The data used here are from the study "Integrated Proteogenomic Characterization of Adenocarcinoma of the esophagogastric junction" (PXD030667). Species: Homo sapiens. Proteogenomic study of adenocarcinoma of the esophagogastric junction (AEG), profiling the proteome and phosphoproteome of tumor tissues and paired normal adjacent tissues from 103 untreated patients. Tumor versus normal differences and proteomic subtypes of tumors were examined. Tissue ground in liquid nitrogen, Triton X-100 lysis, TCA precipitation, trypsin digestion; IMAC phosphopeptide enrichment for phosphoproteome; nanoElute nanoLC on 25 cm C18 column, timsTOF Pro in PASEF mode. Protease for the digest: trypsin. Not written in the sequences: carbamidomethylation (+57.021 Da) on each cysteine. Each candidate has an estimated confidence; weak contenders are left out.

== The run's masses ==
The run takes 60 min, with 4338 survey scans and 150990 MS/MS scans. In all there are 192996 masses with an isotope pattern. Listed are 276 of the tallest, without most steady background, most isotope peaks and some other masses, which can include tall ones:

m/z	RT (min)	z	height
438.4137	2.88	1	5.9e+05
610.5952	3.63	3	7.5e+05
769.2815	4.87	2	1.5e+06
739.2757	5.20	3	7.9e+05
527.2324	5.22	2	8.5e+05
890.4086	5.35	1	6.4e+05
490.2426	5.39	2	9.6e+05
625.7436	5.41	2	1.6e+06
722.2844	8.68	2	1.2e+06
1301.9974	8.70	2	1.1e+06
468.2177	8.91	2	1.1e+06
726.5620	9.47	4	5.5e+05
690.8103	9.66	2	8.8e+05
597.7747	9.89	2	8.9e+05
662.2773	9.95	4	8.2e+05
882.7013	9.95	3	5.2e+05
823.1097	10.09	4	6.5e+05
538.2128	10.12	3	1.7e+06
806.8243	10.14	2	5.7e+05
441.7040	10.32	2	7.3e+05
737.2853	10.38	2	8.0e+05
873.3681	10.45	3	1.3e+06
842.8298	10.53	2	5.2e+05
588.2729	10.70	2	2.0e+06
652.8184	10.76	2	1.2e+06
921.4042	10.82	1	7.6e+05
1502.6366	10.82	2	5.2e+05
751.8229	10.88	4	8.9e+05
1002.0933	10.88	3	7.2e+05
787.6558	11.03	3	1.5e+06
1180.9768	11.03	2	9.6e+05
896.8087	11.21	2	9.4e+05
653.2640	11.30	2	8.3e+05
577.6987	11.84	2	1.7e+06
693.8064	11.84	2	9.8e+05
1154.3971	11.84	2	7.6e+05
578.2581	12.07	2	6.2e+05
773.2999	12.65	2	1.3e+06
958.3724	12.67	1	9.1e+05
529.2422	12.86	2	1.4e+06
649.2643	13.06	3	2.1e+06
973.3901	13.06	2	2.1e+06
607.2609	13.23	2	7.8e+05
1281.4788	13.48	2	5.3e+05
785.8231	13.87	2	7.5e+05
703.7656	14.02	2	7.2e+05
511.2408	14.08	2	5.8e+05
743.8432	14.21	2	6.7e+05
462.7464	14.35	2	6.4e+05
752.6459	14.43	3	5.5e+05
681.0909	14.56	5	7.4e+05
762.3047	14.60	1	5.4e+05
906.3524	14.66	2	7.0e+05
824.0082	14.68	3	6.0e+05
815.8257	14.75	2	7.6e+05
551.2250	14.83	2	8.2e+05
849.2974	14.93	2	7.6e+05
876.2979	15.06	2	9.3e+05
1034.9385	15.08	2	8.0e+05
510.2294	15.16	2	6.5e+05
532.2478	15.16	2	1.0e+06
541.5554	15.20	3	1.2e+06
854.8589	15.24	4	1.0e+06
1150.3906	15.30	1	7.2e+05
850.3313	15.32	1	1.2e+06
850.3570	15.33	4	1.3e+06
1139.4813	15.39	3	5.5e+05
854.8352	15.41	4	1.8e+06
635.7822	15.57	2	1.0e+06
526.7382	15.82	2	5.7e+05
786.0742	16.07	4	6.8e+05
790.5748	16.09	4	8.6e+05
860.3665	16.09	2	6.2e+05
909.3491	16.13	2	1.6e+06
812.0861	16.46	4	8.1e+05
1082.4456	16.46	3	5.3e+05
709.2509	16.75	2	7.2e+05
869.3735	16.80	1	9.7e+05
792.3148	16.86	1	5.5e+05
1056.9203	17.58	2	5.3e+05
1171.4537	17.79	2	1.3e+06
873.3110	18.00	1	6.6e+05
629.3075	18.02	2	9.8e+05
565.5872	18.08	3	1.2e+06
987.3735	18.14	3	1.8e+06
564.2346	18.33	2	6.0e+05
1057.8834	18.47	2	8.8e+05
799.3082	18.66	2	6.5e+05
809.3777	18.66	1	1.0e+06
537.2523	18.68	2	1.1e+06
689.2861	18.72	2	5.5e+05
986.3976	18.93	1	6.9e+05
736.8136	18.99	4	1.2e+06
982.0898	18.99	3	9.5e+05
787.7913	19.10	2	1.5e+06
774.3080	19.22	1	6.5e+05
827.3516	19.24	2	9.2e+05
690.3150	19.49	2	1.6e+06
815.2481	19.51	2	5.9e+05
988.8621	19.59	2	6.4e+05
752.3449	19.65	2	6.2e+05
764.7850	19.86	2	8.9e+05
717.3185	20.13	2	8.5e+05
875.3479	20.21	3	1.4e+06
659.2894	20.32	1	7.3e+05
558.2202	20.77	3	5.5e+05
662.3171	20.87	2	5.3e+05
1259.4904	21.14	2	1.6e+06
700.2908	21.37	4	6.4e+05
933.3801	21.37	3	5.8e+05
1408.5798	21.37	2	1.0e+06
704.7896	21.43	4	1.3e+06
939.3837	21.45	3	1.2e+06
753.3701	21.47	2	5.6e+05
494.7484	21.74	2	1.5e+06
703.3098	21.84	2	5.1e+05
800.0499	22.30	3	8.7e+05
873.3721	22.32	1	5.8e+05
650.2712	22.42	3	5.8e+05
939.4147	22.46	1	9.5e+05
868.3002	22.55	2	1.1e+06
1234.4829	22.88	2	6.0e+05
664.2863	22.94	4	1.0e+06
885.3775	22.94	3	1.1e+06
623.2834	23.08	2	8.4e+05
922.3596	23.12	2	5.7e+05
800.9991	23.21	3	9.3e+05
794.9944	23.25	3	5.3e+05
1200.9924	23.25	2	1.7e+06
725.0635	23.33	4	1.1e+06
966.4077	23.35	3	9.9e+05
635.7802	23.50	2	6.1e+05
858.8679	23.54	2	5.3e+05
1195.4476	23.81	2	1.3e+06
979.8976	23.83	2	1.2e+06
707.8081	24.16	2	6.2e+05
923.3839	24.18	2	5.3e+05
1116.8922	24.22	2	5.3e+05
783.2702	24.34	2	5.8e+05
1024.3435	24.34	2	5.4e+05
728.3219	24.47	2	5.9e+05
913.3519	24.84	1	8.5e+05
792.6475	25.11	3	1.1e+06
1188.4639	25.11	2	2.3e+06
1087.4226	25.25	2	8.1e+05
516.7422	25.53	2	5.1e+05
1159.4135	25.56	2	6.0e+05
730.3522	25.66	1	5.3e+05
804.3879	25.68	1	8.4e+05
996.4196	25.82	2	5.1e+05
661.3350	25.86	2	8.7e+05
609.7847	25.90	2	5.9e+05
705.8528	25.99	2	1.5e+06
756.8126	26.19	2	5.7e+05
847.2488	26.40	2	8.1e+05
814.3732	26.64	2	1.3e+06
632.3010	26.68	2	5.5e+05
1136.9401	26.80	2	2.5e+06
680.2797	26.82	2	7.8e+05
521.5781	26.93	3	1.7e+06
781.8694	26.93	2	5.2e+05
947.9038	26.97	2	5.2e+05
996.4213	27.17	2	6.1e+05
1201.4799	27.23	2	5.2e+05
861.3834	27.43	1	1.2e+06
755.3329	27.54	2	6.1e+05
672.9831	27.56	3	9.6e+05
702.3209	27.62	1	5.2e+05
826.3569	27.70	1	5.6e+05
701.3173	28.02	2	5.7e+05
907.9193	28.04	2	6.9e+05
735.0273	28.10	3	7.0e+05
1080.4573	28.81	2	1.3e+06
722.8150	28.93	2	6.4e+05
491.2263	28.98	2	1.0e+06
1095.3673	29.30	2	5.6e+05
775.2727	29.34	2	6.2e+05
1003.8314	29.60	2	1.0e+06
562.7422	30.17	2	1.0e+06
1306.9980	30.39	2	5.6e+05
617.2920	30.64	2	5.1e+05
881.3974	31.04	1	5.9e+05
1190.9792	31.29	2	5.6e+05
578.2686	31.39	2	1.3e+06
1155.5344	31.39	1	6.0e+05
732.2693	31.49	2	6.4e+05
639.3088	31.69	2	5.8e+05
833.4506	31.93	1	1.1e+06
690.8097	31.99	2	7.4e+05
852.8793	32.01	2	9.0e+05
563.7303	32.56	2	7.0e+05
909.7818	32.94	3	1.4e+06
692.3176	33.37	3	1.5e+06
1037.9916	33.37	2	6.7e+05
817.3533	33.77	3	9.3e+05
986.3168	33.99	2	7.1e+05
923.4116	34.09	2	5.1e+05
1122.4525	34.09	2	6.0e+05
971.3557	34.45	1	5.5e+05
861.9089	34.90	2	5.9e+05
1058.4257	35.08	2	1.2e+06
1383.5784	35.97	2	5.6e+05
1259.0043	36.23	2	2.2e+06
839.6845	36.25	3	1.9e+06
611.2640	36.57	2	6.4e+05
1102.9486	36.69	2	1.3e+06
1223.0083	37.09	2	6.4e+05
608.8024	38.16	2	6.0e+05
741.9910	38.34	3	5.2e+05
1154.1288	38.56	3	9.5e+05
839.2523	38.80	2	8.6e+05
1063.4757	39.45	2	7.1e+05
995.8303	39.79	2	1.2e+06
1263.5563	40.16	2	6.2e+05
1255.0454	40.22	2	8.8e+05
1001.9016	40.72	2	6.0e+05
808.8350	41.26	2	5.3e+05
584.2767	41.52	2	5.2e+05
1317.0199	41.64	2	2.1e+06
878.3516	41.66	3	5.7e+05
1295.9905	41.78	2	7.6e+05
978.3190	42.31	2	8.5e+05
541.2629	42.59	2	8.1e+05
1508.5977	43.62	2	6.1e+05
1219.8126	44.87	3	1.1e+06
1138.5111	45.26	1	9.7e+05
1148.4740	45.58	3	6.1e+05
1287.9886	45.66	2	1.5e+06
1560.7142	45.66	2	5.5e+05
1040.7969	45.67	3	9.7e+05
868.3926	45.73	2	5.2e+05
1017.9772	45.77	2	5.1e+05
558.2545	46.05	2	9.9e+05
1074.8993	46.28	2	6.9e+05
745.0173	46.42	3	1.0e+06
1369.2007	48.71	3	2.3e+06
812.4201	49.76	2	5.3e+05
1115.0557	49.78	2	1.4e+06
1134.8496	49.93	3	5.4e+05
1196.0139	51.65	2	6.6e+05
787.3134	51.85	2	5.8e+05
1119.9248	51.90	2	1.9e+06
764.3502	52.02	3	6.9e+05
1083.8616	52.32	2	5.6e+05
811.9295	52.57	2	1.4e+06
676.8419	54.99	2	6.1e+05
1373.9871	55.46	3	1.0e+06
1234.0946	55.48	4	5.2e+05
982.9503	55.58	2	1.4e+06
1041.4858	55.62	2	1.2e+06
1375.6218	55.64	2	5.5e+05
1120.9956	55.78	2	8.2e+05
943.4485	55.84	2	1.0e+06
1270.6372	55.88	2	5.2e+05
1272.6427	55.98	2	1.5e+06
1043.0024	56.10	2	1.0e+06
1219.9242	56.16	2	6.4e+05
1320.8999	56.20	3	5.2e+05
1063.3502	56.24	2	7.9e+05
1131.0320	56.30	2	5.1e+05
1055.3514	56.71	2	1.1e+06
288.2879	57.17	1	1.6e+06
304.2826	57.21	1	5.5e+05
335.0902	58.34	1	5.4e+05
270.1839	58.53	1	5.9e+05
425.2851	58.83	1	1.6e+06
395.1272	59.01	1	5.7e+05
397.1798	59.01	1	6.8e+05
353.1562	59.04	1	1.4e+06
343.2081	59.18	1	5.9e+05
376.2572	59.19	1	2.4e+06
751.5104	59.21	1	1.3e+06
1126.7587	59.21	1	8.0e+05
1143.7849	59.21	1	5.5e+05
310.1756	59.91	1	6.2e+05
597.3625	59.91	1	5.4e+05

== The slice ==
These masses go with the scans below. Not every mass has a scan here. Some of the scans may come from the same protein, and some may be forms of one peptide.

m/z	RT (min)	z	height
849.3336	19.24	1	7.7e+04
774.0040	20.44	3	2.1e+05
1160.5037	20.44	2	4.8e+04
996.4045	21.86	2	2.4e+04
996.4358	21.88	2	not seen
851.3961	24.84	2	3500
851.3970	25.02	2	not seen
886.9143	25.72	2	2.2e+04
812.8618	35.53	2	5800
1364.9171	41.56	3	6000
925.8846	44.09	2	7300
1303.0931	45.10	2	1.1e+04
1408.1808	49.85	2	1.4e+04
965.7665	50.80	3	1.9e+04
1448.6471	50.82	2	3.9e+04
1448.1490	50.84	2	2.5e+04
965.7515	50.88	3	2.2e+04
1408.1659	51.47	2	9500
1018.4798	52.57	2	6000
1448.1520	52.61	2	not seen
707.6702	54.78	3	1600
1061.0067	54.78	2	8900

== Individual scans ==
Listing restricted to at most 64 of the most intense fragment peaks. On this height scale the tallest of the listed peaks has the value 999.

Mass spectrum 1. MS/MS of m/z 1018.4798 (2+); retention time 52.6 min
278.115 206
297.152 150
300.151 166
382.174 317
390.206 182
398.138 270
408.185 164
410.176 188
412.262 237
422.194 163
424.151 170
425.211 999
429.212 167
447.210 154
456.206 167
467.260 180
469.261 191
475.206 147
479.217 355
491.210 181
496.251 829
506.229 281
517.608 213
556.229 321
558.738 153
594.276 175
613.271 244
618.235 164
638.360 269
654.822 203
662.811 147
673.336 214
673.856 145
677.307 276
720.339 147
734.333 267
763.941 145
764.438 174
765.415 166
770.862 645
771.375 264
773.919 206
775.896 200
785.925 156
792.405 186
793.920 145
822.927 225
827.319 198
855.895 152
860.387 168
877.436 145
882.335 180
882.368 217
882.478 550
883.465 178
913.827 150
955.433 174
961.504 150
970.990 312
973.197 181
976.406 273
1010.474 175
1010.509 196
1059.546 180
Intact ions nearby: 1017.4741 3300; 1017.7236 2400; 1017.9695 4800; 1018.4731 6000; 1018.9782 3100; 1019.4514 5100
Best match: GPQAAAPPAS(+79.97)PEPFAHIQAV
Certainty: 70%
Protein: Trafficking protein particle complex subunit 12 (TRAPPC12, Q8WVT3), if the peptide is right
Fragment matches: {"300.151": "y3-NH3", "408.185": "b5-NH3", "425.211": "b5", "479.217": "b6-NH3", "496.251": "b6", "638.360": "y6", "673.336": "b8-NH3", "770.862": "y14^2+", "860.387": "b17^2+", "882.478": "y8"}

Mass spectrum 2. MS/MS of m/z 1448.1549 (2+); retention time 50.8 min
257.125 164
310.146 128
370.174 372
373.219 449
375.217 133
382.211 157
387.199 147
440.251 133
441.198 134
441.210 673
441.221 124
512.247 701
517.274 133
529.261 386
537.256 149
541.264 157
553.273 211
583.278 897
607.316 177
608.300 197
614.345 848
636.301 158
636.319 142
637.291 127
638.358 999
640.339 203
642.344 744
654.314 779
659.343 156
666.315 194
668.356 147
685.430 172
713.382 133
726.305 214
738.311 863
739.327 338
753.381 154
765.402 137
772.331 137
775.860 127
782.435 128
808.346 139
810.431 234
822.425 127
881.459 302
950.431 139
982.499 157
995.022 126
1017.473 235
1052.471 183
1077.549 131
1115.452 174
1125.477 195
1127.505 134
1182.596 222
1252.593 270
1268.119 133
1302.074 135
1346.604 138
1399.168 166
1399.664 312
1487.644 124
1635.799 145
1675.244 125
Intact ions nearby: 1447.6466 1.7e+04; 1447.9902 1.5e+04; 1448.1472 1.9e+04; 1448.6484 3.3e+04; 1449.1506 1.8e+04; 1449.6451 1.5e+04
Best match: LPSSSGLPAADVSPATAEEPLS(+79.97)PST(+79.97)PTR
Certainty: 70%
Not ruled out: LPSSSGLPAADVSPATAEEPLS(+79.97)PS(+79.97)TPTR, probability 20%
These differ only in where the modification sits.
Protein: Zinc finger ZZ-type and EF-hand domain-containing protein 1 (ZZEF1, O43149)
Fragment matches (top candidate): {"373.219": "y3", "529.261": "b6", "541.264": "internal-PAADVS", "614.345": "a7", "640.339": "y6-H3PO4", "642.344": "b7", "738.311": "y6", "782.435": "a9", "810.431": "b9", "1017.473": "y9-H3PO4", "1077.549": "b12-H2O", "1115.452": "y9", "1182.596": "b13", "1346.604": "y12-H3PO4", "1399.168": "prec-H3PO4^2+", "1399.664": "prec-H3PO4^2+ iso1"}

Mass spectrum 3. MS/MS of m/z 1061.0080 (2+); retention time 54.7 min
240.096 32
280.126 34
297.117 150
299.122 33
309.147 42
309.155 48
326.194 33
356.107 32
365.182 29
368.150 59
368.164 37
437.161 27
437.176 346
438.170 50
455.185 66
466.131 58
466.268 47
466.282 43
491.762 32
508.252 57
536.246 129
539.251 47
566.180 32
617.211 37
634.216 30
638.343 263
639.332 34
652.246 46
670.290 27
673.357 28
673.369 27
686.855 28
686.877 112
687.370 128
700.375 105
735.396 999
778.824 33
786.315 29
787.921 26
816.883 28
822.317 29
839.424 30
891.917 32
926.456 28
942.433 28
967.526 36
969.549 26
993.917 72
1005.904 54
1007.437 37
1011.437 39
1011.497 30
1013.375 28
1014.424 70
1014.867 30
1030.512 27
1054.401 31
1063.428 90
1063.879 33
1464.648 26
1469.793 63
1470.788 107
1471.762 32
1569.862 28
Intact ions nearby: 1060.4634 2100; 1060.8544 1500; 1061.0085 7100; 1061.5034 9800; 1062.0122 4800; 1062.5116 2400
Best match: (+42.01)-S(+79.97)AGGASVPPPPNPAVSFPPPR
Certainty: 99%
Protein: Protein MAL2 (MAL2, Q969L2)
Fragment matches: {"240.096": "b3-H3PO4", "297.117": "b4-H3PO4", "309.155": "internal-PPN", "368.150": "b5-H3PO4", "455.185": "b6-H3PO4", "466.131": "b5", "466.282": "y4", "634.216": "b7-H2O", "638.343": "y12^2+", "652.246": "b7", "686.877": "y13^2+", "700.375": "y6", "735.396": "y14^2+", "967.526": "y9", "1469.793": "y14", "1470.788": "y14 iso1"}

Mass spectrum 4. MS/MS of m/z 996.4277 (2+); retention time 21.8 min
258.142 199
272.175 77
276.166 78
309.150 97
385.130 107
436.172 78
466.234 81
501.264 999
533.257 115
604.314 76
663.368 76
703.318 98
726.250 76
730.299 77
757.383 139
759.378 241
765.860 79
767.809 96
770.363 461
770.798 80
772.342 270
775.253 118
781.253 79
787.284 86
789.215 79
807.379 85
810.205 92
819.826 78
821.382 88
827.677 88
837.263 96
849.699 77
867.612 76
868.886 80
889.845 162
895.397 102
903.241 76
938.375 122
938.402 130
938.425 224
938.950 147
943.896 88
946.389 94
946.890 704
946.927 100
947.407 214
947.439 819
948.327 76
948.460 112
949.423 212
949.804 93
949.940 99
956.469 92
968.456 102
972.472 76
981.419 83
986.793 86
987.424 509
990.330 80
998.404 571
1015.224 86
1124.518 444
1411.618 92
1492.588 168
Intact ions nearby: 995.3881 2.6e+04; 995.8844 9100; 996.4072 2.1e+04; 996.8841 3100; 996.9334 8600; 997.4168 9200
Best match: EEEVERPVSS(+79.97)PGDPEQK
Certainty: 70%
Not ruled out: EEEVERPVS(+79.97)SPGDPEQK, probability 20%
These differ only in where the modification sits.
Protein: Zinc finger ZZ-type and EF-hand domain-containing protein 1 (ZZEF1, O43149)
Fragment matches (top candidate): {"258.142": "y2-NH3", "501.264": "y4", "770.363": "y7", "772.342": "b6", "947.439": "prec-H3PO4^2+", "968.456": "b8", "987.424": "prec-H2O^2+", "1124.518": "b10-H3PO4"}

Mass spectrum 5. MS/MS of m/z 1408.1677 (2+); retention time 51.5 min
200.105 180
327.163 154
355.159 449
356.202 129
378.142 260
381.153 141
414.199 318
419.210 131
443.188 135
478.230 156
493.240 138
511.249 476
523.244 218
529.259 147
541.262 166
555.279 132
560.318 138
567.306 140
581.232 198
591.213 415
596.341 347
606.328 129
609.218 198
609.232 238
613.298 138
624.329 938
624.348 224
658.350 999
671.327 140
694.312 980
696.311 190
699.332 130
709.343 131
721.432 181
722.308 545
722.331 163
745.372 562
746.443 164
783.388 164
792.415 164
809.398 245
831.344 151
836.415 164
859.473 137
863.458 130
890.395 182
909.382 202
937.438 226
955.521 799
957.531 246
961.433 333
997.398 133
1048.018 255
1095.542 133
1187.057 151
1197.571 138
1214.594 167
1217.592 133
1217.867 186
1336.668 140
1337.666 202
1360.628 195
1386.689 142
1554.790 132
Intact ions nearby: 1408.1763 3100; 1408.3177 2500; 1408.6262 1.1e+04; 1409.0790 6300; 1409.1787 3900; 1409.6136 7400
Best match: LPS(+79.97)SSGLPAADVSPATAEEPLSPSTPTR
Certainty: 45%
Not ruled out: LPSS(+79.97)SGLPAADVSPATAEEPLSPSTPTR, probability 35%; LPSSS(+79.97)GLPAADVSPATAEEPLSPSTPTR, probability 5%
These differ only in where the modification sits.
Protein: Zinc finger ZZ-type and EF-hand domain-containing protein 1 (ZZEF1, O43149)
Fragment matches (top candidate): {"355.159": "internal-PAAD", "378.142": "b3", "511.249": "b6-H3PO4", "541.262": "internal-PAADVS", "581.232": "a6", "591.213": "b6-H2O", "609.232": "b6", "624.329": "b7-H3PO4", "658.350": "y6", "694.312": "a7", "722.308": "b7", "745.372": "y7", "792.415": "b9-H3PO4", "863.458": "b10-H3PO4", "890.395": "b9", "955.521": "y9", "961.433": "b10", "1095.542": "y22-NH3^2+"}

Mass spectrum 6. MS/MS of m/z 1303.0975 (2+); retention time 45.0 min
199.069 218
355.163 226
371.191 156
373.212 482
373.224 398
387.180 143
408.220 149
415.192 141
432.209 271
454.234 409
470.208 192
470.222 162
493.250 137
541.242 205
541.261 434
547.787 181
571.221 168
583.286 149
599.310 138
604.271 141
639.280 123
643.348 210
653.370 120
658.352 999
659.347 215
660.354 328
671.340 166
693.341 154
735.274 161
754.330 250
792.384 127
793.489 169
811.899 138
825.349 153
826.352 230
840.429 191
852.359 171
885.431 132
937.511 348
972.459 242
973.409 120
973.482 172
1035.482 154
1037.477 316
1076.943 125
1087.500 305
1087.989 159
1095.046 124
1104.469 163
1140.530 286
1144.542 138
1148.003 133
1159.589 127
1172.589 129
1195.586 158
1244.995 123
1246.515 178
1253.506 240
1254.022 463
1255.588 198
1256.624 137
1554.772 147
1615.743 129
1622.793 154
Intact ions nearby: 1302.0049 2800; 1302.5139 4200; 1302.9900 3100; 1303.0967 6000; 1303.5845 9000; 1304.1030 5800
Best match: SSSGLPAADVSPATAEEPLS(+79.97)PSTPTR
Certainty: 90%
Protein: Zinc finger ZZ-type and EF-hand domain-containing protein 1 (ZZEF1, O43149)
Fragment matches: {"355.163": "internal-PAAD", "373.224": "y3", "432.209": "b5", "470.222": "internal-PATAE", "541.261": "internal-PAADVS", "658.352": "y6", "671.340": "b8", "811.899": "y16-H3PO4^2+", "825.349": "y7", "885.431": "b10", "937.511": "y9-H3PO4", "972.459": "b11", "1035.482": "y9", "1087.500": "y21^2+", "1095.046": "y22-H3PO4^2+", "1195.586": "y11-H3PO4", "1615.743": "y15-H2O", "1622.793": "y16-H3PO4"}

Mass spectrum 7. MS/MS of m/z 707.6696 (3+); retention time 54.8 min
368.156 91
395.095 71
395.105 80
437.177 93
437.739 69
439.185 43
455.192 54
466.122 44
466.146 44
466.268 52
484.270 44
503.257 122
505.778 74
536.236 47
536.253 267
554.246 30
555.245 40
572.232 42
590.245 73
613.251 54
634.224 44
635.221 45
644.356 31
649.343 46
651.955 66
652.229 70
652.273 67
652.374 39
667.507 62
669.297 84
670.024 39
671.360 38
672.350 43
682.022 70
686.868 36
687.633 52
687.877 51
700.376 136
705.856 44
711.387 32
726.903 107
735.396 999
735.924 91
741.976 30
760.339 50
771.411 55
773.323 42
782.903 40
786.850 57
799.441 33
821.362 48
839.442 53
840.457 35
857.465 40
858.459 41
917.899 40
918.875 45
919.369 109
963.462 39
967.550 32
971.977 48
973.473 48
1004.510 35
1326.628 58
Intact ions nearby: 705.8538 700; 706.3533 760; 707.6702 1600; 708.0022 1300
The same neutral mass as scan 3, at another charge and at about the same time. Shared peaks include scan 3's y6, y13^2+ and y14^2+.
Best match: (+42.01)-S(+79.97)AGGASVPPPPNPAVSFPPPR
Certainty: 85%
Protein: Protein MAL2 (MAL2, Q969L2)
Fragment matches: {"368.156": "b5-H3PO4", "395.095": "b4", "455.192": "b6-H3PO4", "466.268": "y4", "484.270": "y9^2+", "503.257": "internal-PPPPN", "634.224": "b7-H2O", "652.229": "b7", "686.868": "y13^2+", "700.376": "y6", "735.396": "y14^2+", "799.441": "y7"}

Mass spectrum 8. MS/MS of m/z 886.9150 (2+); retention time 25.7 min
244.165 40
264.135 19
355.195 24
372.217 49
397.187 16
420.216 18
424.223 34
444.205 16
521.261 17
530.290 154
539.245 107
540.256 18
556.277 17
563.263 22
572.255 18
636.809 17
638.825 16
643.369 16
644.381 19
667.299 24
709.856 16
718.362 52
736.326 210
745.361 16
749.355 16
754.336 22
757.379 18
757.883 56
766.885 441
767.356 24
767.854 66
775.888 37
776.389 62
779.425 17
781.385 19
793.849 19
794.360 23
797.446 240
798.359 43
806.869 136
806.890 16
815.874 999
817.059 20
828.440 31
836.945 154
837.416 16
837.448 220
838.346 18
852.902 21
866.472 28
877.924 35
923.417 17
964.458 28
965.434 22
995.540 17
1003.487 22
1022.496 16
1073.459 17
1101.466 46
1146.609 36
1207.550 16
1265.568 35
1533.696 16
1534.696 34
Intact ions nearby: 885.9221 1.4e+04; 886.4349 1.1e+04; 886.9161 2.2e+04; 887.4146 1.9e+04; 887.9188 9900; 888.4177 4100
Best match: AAPPATGDQS(+79.97)PGLGTQPK
Certainty: 99%
Protein: Zinc finger ZZ-type and EF-hand domain-containing protein 1 (ZZEF1, O43149)
Fragment matches: {"244.165": "y2", "355.195": "y3-NH3", "372.217": "y3", "530.290": "y5", "539.245": "internal-PPATGD", "643.369": "y6", "718.362": "y15-H3PO4^2+", "766.885": "y16-H3PO4^2+", "767.356": "y15^2+", "779.425": "y8-H2O", "797.446": "y8", "806.869": "y16-H2O^2+", "815.874": "y16^2+", "866.472": "y9-H3PO4", "877.924": "prec-H2O^2+", "964.458": "y9", "1207.550": "y11", "1533.696": "y15"}

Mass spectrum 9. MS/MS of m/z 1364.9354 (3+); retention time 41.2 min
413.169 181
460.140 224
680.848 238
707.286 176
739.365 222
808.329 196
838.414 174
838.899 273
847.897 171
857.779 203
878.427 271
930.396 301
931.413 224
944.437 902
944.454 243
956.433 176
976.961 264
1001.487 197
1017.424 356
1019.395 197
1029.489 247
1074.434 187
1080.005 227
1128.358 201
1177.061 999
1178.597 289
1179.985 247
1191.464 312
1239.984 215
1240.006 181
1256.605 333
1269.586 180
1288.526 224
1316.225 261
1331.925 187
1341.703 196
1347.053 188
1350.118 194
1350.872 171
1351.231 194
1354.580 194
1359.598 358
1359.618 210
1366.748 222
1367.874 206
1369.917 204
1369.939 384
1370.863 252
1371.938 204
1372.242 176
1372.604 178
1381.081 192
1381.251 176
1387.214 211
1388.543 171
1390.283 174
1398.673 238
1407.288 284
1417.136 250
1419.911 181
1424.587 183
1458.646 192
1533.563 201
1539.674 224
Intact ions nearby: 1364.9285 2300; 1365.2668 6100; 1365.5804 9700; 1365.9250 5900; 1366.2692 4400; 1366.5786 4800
Best match: DPSCQTQISDS(+79.97)PADASPPTGLPDAEDSEVSSQKPIEEK
Certainty: 35%
Not ruled out: DPSCQTQISDSPADAS(+79.97)PPTGLPDAEDSEVSSQKPIEEK, probability 20%
These differ only in where the modification sits.
Protein: Zinc finger ZZ-type and EF-hand domain-containing protein 1 (ZZEF1, O43149), if the peptide is right
Fragment matches (top candidate): {"460.140": "b4", "680.848": "y12^2+", "838.414": "y15^2+", "930.396": "b8", "944.437": "y17^2+", "1017.424": "b9", "1029.489": "y19^2+", "1080.005": "y20^2+", "1177.061": "y22^2+", "1256.605": "y11-NH3"}

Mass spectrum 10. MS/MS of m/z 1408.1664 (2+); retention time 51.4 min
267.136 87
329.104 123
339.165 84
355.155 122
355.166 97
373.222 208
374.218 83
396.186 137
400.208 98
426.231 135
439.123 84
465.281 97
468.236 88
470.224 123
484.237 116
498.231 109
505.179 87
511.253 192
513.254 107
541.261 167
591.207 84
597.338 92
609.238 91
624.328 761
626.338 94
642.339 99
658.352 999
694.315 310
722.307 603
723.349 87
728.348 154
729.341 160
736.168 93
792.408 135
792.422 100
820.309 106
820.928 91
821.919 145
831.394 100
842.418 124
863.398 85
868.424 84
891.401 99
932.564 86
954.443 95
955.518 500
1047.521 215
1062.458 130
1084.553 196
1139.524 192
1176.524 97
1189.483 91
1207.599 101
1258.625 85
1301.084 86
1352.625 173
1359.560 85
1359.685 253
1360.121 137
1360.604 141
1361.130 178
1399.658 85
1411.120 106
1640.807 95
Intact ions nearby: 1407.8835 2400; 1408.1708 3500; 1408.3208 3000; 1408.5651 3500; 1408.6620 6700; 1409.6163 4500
Best match: LPSS(+79.97)SGLPAADVSPATAEEPLSPSTPTR
Certainty: 40%
Not ruled out: LPS(+79.97)SSGLPAADVSPATAEEPLSPSTPTR, probability 30%; LPSSS(+79.97)GLPAADVSPATAEEPLSPSTPTR, probability 15%
These differ only in where the modification sits.
Protein: Zinc finger ZZ-type and EF-hand domain-containing protein 1 (ZZEF1, O43149)
Fragment matches (top candidate): {"373.222": "y3", "439.123": "internal-PSS(+79.97)S", "470.224": "internal-PATAE", "484.237": "internal-PSTPT", "511.253": "b6-H3PO4", "541.261": "internal-PAADVS", "591.207": "b6-H2O", "609.238": "b6", "624.328": "b7-H3PO4", "658.352": "y6", "694.315": "a7", "722.307": "b7", "728.348": "y7-NH3", "792.422": "b9-H3PO4", "955.518": "y9", "1047.521": "y21^2+", "1084.553": "y10", "1399.658": "prec-NH3^2+", "1640.807": "y16"}

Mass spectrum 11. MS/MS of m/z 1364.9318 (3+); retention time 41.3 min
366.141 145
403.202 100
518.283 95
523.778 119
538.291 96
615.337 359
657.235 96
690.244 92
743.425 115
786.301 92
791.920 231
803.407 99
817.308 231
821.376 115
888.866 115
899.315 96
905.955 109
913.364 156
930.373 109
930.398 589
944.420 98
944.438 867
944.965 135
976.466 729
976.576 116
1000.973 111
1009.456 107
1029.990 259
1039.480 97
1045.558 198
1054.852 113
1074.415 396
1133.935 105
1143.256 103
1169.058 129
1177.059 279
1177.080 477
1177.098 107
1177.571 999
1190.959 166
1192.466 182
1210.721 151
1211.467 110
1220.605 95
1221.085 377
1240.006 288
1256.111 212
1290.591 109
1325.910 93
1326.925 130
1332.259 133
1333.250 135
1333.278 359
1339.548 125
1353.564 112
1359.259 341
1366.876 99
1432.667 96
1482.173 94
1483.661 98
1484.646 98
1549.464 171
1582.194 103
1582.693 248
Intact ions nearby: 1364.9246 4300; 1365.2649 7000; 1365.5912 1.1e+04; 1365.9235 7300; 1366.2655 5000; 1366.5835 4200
Best match: DPSCQTQISDS(+79.97)PADASPPTGLPDAEDSEVSSQKPIEEK
Certainty: 85%
Protein: Zinc finger ZZ-type and EF-hand domain-containing protein 1 (ZZEF1, O43149)
Fragment matches: {"518.283": "y4", "615.337": "y5", "743.425": "y6", "817.308": "b7", "913.364": "b8-NH3", "930.398": "b8", "944.438": "y17^2+", "1000.973": "y18^2+", "1045.558": "y9", "1177.080": "y22^2+", "1220.605": "y23^2+", "1256.111": "y24^2+", "1332.259": "prec-H3PO4^3+", "1359.259": "prec-NH3^3+", "1582.194": "y30^2+", "1582.693": "y30^2+ iso1"}

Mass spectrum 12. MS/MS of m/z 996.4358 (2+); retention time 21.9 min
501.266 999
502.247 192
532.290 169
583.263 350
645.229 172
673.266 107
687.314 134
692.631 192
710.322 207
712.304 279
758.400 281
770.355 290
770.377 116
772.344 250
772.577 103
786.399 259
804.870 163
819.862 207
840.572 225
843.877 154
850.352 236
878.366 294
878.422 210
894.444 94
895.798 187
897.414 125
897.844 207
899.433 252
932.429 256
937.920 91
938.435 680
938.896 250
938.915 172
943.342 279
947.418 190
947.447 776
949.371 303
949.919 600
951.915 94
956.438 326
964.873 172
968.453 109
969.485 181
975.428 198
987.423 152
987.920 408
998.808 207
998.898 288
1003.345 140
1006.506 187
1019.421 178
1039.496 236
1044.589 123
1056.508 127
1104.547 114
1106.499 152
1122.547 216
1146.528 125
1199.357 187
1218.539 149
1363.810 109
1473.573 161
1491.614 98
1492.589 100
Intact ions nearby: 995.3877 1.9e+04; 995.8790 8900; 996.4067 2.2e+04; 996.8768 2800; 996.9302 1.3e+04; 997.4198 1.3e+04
Best match: EEEVERPVS(+79.97)SPGDPEQK
Certainty: 55%
Not ruled out: EEEVERPVSS(+79.97)PGDPEQK, probability 35%
These differ only in where the modification sits.
Protein: Zinc finger ZZ-type and EF-hand domain-containing protein 1 (ZZEF1, O43149)
Fragment matches (top candidate): {"501.266": "y4", "770.377": "y7", "772.344": "b6", "850.352": "b15-H2O^2+", "947.447": "prec-H3PO4^2+", "968.453": "b8", "987.423": "prec-H2O^2+", "987.920": "prec-NH3^2+", "1122.547": "y11-H3PO4", "1473.573": "b13-H2O", "1491.614": "b13"}

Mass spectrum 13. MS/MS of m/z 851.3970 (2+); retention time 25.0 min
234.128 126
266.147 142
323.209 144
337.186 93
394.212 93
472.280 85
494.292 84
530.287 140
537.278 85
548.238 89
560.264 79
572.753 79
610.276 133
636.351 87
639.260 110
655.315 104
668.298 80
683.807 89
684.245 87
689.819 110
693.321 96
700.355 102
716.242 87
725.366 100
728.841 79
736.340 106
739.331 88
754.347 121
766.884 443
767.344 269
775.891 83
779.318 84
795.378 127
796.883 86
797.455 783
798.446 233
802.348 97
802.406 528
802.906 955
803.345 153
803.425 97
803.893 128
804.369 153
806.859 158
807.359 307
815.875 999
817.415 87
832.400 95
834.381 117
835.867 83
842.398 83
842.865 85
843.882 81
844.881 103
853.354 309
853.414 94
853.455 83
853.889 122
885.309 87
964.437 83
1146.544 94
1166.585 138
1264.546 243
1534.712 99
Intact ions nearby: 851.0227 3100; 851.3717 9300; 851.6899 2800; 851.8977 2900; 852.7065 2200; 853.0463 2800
Relative to scan 8, the neutral mass is about 71.04 Da lighter. The peaks in common include scan 8's y5, y8, y9, y15^2+ and y16^2+.
Best match: APPATGDQS(+79.97)PGLGTQPK
Certainty: 99%
Protein: Zinc finger ZZ-type and EF-hand domain-containing protein 1 (ZZEF1, O43149)
Fragment matches: {"266.147": "b3", "337.186": "b4", "530.287": "y5", "610.276": "b7", "766.884": "y16-H3PO4^2+", "767.344": "y15^2+", "797.455": "y8", "802.406": "prec-H3PO4^2+", "802.906": "prec-H3PO4^2+ iso1", "806.859": "y16-H2O^2+", "807.359": "b9-H3PO4", "815.875": "y16^2+", "842.398": "prec-H2O^2+", "842.865": "prec-NH3^2+", "964.437": "y9", "1166.585": "y12-H3PO4", "1264.546": "y12"}

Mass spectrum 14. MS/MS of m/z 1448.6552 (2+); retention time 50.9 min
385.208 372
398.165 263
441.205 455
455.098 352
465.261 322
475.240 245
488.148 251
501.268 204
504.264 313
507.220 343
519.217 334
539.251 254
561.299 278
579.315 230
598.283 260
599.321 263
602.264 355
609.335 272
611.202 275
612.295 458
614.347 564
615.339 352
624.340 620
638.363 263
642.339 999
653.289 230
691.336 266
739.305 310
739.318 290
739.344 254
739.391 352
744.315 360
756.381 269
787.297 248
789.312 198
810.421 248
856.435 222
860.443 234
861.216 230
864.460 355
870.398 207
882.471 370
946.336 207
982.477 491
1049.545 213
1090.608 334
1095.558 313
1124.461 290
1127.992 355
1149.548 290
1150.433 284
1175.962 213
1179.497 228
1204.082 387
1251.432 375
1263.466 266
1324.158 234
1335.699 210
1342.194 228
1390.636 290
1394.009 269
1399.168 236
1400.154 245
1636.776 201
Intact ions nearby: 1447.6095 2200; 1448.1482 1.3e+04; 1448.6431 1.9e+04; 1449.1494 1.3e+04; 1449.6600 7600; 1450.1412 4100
Best match: unassigned

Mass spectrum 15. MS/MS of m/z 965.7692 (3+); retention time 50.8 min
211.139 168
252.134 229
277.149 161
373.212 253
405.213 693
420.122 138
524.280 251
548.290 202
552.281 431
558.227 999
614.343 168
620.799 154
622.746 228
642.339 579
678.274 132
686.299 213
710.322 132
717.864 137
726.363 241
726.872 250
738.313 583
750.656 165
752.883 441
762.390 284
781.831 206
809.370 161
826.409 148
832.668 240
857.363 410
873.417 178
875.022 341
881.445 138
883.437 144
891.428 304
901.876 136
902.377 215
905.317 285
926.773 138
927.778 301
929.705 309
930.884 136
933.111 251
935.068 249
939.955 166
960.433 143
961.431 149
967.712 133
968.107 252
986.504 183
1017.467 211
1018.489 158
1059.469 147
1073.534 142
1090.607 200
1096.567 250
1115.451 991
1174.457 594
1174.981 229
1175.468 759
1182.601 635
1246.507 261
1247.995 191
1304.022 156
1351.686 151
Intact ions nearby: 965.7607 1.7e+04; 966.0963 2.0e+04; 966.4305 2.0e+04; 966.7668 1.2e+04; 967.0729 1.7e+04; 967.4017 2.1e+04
Best match: LPSSSGLPAADVSPATAEEPLS(+79.97)PST(+79.97)PTR
Certainty: 55%
Not ruled out: LPSSSGLPAADVSPATAEEPLS(+79.97)PS(+79.97)TPTR, probability 30%
These differ only in where the modification sits.
Protein: Zinc finger ZZ-type and EF-hand domain-containing protein 1 (ZZEF1, O43149)
Fragment matches (top candidate): {"211.139": "b2", "373.212": "y3", "558.227": "y9^2+", "622.746": "y10^2+", "642.339": "b7", "678.274": "y11-H2O^2+", "738.313": "y6", "857.363": "y15^2+", "905.317": "y7", "933.111": "prec-H3PO4^3+", "1017.467": "y9-H3PO4", "1115.451": "y9", "1182.601": "b13"}

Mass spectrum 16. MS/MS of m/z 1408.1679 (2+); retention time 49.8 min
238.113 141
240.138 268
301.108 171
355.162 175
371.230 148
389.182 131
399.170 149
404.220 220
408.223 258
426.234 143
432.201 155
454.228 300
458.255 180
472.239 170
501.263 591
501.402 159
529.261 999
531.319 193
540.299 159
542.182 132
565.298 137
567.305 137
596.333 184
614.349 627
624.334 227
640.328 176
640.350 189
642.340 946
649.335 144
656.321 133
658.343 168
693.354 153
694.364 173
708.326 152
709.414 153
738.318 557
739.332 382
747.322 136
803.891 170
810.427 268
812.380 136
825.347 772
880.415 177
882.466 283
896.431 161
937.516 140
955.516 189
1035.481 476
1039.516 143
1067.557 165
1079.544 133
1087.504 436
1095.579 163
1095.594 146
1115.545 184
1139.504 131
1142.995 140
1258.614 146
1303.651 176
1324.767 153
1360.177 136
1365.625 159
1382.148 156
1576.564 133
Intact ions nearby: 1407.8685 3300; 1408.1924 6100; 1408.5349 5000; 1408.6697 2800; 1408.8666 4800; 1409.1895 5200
Relative to scan 6, the neutral mass is about 210.14 Da heavier. Shared peaks include that scan's y7, y9 and y21^2+. Shifted by that mass: scan 6's b5 to 642.340 (b7 here), b10 to 1095.579 (b12 here).
Best match: LPSSSGLPAADVSPATAEEPLSPST(+79.97)PTR
Certainty: 50%
Not ruled out: LPSSSGLPAADVSPATAEEPLSPSTPT(+79.97)R, probability 20%; LPSSSGLPAADVSPATAEEPLSPS(+79.97)TPTR, probability 15%
These differ only in where the modification sits.
Protein: Zinc finger ZZ-type and EF-hand domain-containing protein 1 (ZZEF1, O43149)
Fragment matches (top candidate): {"355.162": "internal-PAAD", "454.228": "b5-H2O", "472.239": "b5", "501.263": "a6", "529.261": "b6", "614.349": "a7", "624.334": "b7-H2O", "642.340": "b7", "738.318": "y6", "810.427": "b9", "825.347": "y7", "937.516": "y9-H3PO4", "1035.481": "y9", "1087.504": "y21^2+", "1095.579": "b12"}

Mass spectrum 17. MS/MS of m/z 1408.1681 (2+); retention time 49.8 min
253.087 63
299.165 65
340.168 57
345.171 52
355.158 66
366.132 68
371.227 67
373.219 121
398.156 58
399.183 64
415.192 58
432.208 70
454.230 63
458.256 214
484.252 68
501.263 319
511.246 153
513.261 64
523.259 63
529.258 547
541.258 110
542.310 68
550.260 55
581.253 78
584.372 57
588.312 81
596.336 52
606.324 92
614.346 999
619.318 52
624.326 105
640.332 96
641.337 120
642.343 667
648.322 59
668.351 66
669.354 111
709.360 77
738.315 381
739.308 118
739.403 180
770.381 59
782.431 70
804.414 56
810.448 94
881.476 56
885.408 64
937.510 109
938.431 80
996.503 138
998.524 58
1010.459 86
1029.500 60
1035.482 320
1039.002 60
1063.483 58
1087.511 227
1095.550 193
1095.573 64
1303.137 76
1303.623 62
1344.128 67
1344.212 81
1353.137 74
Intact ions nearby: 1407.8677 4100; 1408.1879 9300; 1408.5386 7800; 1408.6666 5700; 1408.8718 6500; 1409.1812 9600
Against scan 6, this peptide measures about 210.14 Da heavier. The peaks in common include that scan's y3, y9 and y21^2+. Moved by the same mass: scan 6's b5 to 642.343 (b7 here), b8 to 881.476 (b10 here), b10 to 1095.573 (b12 here).
Best match: LPSSSGLPAADVSPATAEEPLSPST(+79.97)PTR
Certainty: 70%
Not ruled out: LPSSSGLPAADVSPATAEEPLSPS(+79.97)TPTR, probability 15%
These differ only in where the modification sits.
Protein: Zinc finger ZZ-type and EF-hand domain-containing protein 1 (ZZEF1, O43149)
Fragment matches (top candidate): {"373.219": "y3", "454.230": "b5-H2O", "511.246": "b6-H2O", "529.258": "b6", "624.326": "b7-H2O", "640.332": "y6-H3PO4", "642.343": "b7", "738.315": "y6", "739.403": "b8", "810.448": "b9", "881.476": "b10", "937.510": "y9-H3PO4", "938.431": "y8", "996.503": "b11", "1035.482": "y9", "1087.511": "y21^2+", "1095.573": "b12"}

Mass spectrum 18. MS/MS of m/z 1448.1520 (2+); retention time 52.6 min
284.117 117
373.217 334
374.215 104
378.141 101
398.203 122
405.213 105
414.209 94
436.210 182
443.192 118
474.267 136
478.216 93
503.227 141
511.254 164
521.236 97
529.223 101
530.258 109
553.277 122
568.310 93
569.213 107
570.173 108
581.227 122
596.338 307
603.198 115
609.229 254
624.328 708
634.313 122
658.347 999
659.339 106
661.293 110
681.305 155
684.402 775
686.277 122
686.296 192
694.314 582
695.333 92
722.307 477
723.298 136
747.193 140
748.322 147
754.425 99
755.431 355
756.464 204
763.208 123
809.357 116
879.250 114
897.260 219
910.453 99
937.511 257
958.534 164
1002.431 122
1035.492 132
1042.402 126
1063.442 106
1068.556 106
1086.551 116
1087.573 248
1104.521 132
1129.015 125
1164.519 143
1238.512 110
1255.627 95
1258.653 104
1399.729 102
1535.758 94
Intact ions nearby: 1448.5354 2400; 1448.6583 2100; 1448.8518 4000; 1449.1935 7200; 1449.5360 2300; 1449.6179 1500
Compared with scan 6, the neutral mass is about 290.11 Da heavier. Recurring here: that scan's y3, y6 and y9. Shifted by that mass: that scan's b5 to 722.307 (b7 here).
Best match: LPS(+79.97)SSGLPAADVSPATAEEPLS(+79.97)PSTPTR
Certainty: 60%
Not ruled out: LPSS(+79.97)SGLPAADVSPATAEEPLS(+79.97)PSTPTR, probability 15%; LPSSS(+79.97)GLPAADVSPATAEEPLS(+79.97)PSTPTR, probability 10%
These differ only in where the modification sits.
Protein: Zinc finger ZZ-type and EF-hand domain-containing protein 1 (ZZEF1, O43149)
Fragment matches (top candidate): {"373.217": "y3", "378.141": "b3", "474.267": "y4", "511.254": "b6-H3PO4", "581.227": "a6", "609.229": "b6", "624.328": "b7-H3PO4", "658.347": "y6", "694.314": "a7", "722.307": "b7", "937.511": "y9-H3PO4", "1035.492": "y9", "1164.519": "y10", "1535.758": "y15-H3PO4"}

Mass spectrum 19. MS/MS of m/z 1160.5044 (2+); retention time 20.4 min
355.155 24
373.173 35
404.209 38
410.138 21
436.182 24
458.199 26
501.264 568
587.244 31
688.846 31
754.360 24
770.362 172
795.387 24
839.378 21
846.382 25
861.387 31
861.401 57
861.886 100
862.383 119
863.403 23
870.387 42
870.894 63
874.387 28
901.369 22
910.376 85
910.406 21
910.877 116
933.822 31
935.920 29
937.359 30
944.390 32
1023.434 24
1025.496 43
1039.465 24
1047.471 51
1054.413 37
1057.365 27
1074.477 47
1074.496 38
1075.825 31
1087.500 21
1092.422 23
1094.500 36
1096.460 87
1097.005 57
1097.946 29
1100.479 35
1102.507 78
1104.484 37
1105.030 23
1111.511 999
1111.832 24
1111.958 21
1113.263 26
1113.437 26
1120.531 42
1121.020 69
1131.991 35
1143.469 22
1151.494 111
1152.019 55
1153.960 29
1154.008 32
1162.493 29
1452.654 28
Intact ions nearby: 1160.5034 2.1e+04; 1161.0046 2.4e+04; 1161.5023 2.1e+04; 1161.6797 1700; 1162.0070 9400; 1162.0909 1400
Best match: GDREEEVERPVSS(+79.97)PGDPEQK
Certainty: 98%
Protein: Zinc finger ZZ-type and EF-hand domain-containing protein 1 (ZZEF1, O43149)
Fragment matches: {"404.209": "y3", "458.199": "b4", "501.264": "y4", "587.244": "b5", "770.362": "y7", "839.378": "y8-H3PO4", "861.387": "b16-H3PO4^2+", "901.369": "b16-H2O^2+", "910.376": "b16^2+", "910.877": "b16^2+ iso1", "937.359": "y8", "944.390": "b8", "1023.434": "b18^2+", "1025.496": "y10-H3PO4", "1074.477": "y18^2+", "1100.479": "b9", "1111.511": "prec-H3PO4^2+", "1131.991": "y19^2+", "1151.494": "prec-H2O^2+", "1452.654": "b13-H3PO4"}

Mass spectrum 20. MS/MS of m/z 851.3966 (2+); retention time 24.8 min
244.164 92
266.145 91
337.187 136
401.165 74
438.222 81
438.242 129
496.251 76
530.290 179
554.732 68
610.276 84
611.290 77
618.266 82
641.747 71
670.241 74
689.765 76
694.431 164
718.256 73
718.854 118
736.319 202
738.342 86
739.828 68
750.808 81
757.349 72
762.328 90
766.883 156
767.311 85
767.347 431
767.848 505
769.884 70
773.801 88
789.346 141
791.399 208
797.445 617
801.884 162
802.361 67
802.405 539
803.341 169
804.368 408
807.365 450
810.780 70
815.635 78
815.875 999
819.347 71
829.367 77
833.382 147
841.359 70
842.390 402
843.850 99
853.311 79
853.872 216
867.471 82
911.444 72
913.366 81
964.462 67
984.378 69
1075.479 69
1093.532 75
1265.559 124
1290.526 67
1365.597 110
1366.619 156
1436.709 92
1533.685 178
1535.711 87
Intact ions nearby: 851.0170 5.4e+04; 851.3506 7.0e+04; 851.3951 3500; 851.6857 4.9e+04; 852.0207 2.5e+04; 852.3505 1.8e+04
Same precursor as scan 13 and at about the same time. Shared peaks include that scan's b3, b4, b7, y5, y8, y15^2+ and y16^2+.
Best match: APPATGDQS(+79.97)PGLGTQPK
Certainty: 99%
Protein: Zinc finger ZZ-type and EF-hand domain-containing protein 1 (ZZEF1, O43149)
Fragment matches: {"244.164": "y2", "266.145": "b3", "337.187": "b4", "530.290": "y5", "610.276": "b7", "738.342": "b8", "766.883": "y16-H3PO4^2+", "767.347": "y15^2+", "767.848": "y15^2+ iso1", "797.445": "y8", "802.405": "prec-H3PO4^2+", "807.365": "b9-H3PO4", "815.875": "y16^2+", "842.390": "prec-H2O^2+", "964.462": "y9", "984.378": "b10-H2O", "1075.479": "y10-NH3", "1365.597": "y13", "1533.685": "y15"}

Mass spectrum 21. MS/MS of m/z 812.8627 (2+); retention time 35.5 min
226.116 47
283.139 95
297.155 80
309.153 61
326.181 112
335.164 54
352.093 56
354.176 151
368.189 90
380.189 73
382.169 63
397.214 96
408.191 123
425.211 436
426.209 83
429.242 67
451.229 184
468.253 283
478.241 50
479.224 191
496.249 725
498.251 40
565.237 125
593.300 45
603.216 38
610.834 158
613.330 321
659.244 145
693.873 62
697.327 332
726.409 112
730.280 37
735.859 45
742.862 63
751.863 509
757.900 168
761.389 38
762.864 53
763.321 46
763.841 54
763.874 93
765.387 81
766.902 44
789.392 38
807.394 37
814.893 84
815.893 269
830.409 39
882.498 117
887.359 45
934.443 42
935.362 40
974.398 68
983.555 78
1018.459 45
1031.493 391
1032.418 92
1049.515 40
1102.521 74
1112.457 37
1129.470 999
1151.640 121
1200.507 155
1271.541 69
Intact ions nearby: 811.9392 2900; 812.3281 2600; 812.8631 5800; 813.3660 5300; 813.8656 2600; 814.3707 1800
Best match: GPQAAAPPAS(+79.97)PEPFAH
Certainty: 99%
Protein: Trafficking protein particle complex subunit 12 (TRAPPC12, Q8WVT3)
Fragment matches: {"226.116": "internal-PQ", "283.139": "b3", "297.155": "internal-PQA", "326.181": "a4", "354.176": "b4", "368.189": "internal-PQAA", "408.191": "b5-NH3", "425.211": "b5", "468.253": "a6", "478.241": "b6-H2O", "479.224": "b6-NH3", "496.249": "b6", "565.237": "y10^2+", "593.300": "b7", "659.244": "internal-PPAS(+79.97)PE", "697.327": "y6", "761.389": "b9", "763.874": "prec-H3PO4^2+", "830.409": "b10-H3PO4", "934.443": "y9-H3PO4", "935.362": "y8", "1031.493": "y10-H3PO4", "1032.418": "y9", "1102.521": "y11-H3PO4", "1129.470": "y10", "1200.507": "y11", "1271.541": "y12"}

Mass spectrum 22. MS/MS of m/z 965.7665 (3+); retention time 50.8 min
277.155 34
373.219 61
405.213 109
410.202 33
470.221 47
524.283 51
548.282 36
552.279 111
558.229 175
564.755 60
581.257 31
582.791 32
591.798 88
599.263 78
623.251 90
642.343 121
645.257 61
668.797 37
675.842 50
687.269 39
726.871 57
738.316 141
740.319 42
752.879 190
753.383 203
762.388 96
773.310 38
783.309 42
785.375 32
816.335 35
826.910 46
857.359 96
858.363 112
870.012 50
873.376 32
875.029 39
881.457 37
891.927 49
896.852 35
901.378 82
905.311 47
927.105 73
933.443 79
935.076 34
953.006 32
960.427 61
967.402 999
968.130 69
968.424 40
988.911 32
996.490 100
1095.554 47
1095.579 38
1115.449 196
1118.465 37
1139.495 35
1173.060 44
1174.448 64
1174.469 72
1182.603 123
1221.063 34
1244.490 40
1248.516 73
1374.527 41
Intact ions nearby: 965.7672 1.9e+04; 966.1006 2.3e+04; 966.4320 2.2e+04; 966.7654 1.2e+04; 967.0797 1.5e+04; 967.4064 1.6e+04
Best match: LPSSSGLPAADVSPATAEEPLS(+79.97)PST(+79.97)PTR
Certainty: 55%
Not ruled out: LPSSSGLPAADVSPATAEEPLS(+79.97)PS(+79.97)TPTR, probability 30%
These differ only in where the modification sits.
Protein: Zinc finger ZZ-type and EF-hand domain-containing protein 1 (ZZEF1, O43149)
Fragment matches (top candidate): {"373.219": "y3", "470.221": "internal-PATAE", "558.229": "y9^2+", "599.263": "internal-PATAEE", "623.251": "y5-H2O", "642.343": "b7", "687.269": "y11^2+", "738.316": "y6", "773.310": "y13^2+", "857.359": "y15^2+", "881.457": "b10", "905.311": "y7", "996.490": "b11", "1095.579": "b12", "1115.449": "y9", "1118.465": "y21-H2O^2+", "1182.603": "b13", "1244.490": "y10"}

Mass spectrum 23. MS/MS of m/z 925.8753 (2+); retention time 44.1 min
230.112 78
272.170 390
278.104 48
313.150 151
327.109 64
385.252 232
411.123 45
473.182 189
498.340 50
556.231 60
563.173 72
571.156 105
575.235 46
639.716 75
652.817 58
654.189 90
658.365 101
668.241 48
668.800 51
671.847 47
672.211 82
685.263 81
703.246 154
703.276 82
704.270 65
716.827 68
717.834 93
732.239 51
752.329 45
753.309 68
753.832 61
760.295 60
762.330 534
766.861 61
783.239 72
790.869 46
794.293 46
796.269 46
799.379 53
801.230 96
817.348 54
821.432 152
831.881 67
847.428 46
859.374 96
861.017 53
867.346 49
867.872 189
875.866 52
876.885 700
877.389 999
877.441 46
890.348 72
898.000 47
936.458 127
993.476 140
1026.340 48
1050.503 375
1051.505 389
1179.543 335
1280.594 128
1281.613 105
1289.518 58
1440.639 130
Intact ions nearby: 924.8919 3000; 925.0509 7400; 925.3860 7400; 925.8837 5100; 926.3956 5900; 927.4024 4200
Best match: TQT(+79.97)CTEGGDYCLIPR
Certainty: 90%
Not ruled out: T(+79.97)QTCTEGGDYCLIPR, probability 5%
These differ only in where the modification sits.
Protein: Rho GTPase-activating protein 30 (ARHGAP30, Q7Z6I6)
Fragment matches (top candidate): {"230.112": "b2", "272.170": "y2", "313.150": "b3-H3PO4", "385.252": "y3", "411.123": "b3", "473.182": "b4-H3PO4", "498.340": "y4", "571.156": "b4", "654.189": "b5-H2O", "658.365": "y5", "672.211": "b5", "703.276": "b6-H3PO4", "760.295": "b7-H3PO4", "762.330": "y13-H3PO4^2+", "783.239": "b6-H2O", "821.432": "y6", "876.885": "prec-H3PO4^2+", "877.389": "prec-H3PO4^2+ iso1", "936.458": "y7", "993.476": "y8", "1050.503": "y9", "1051.505": "y9 iso1", "1179.543": "y10", "1280.594": "y11", "1440.639": "y12"}

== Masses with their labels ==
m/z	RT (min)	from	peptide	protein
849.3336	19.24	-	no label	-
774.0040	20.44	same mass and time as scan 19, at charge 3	GDREEEVERPVSS(+79.97)PGDPEQK	ZZEF1
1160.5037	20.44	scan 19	GDREEEVERPVSS(+79.97)PGDPEQK	ZZEF1
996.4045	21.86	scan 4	EEEVERPVSS(+79.97)PGDPEQK (site uncertain)	ZZEF1
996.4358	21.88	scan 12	EEEVERPVS(+79.97)SPGDPEQK (site uncertain)	ZZEF1
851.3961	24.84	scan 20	APPATGDQS(+79.97)PGLGTQPK	ZZEF1
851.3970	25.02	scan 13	APPATGDQS(+79.97)PGLGTQPK	ZZEF1
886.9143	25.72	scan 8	AAPPATGDQS(+79.97)PGLGTQPK	ZZEF1
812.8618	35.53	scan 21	GPQAAAPPAS(+79.97)PEPFAH	TRAPPC12
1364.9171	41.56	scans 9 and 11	DPSCQTQISDS(+79.97)PADASPPTGLPDAEDSEVSSQKPIEEK	ZZEF1
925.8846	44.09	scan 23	TQT(+79.97)CTEGGDYCLIPR (site uncertain)	ARHGAP30
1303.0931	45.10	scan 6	SSSGLPAADVSPATAEEPLS(+79.97)PSTPTR	ZZEF1
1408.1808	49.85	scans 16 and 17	LPSSSGLPAADVSPATAEEPLSPST(+79.97)PTR (site uncertain)	ZZEF1
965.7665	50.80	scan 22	LPSSSGLPAADVSPATAEEPLS(+79.97)PST(+79.97)PTR (site uncertain)	ZZEF1
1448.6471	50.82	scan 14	no label	-
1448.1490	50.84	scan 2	LPSSSGLPAADVSPATAEEPLS(+79.97)PST(+79.97)PTR (site uncertain)	ZZEF1
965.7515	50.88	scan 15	LPSSSGLPAADVSPATAEEPLS(+79.97)PST(+79.97)PTR (site uncertain)	ZZEF1
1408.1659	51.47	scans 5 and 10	LPS(+79.97)SSGLPAADVSPATAEEPLSPSTPTR (site uncertain)	ZZEF1
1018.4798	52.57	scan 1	GPQAAAPPAS(+79.97)PEPFAHIQAV (uncertain)	TRAPPC12, if the peptide is right
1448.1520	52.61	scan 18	LPS(+79.97)SSGLPAADVSPATAEEPLS(+79.97)PSTPTR (site uncertain)	ZZEF1
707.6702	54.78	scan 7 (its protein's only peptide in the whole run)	(+42.01)-S(+79.97)AGGASVPPPPNPAVSFPPPR	MAL2 (rests on one peptide)
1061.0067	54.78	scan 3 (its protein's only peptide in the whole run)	(+42.01)-S(+79.97)AGGASVPPPPNPAVSFPPPR	MAL2 (rests on one peptide)

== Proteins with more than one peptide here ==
- Scans 2, 4, 5, 6, 8, 10, 11, 12, 13, 15, 16, 17, 18, 19, 20 and 22: 7 peptides of Zinc finger ZZ-type and EF-hand domain-containing protein 1 (ZZEF1, O43149). These scans cover residues 1479-1524, 2034-2071 and 2432-2451 of its 2961 residues. Scan 9 may belong here too.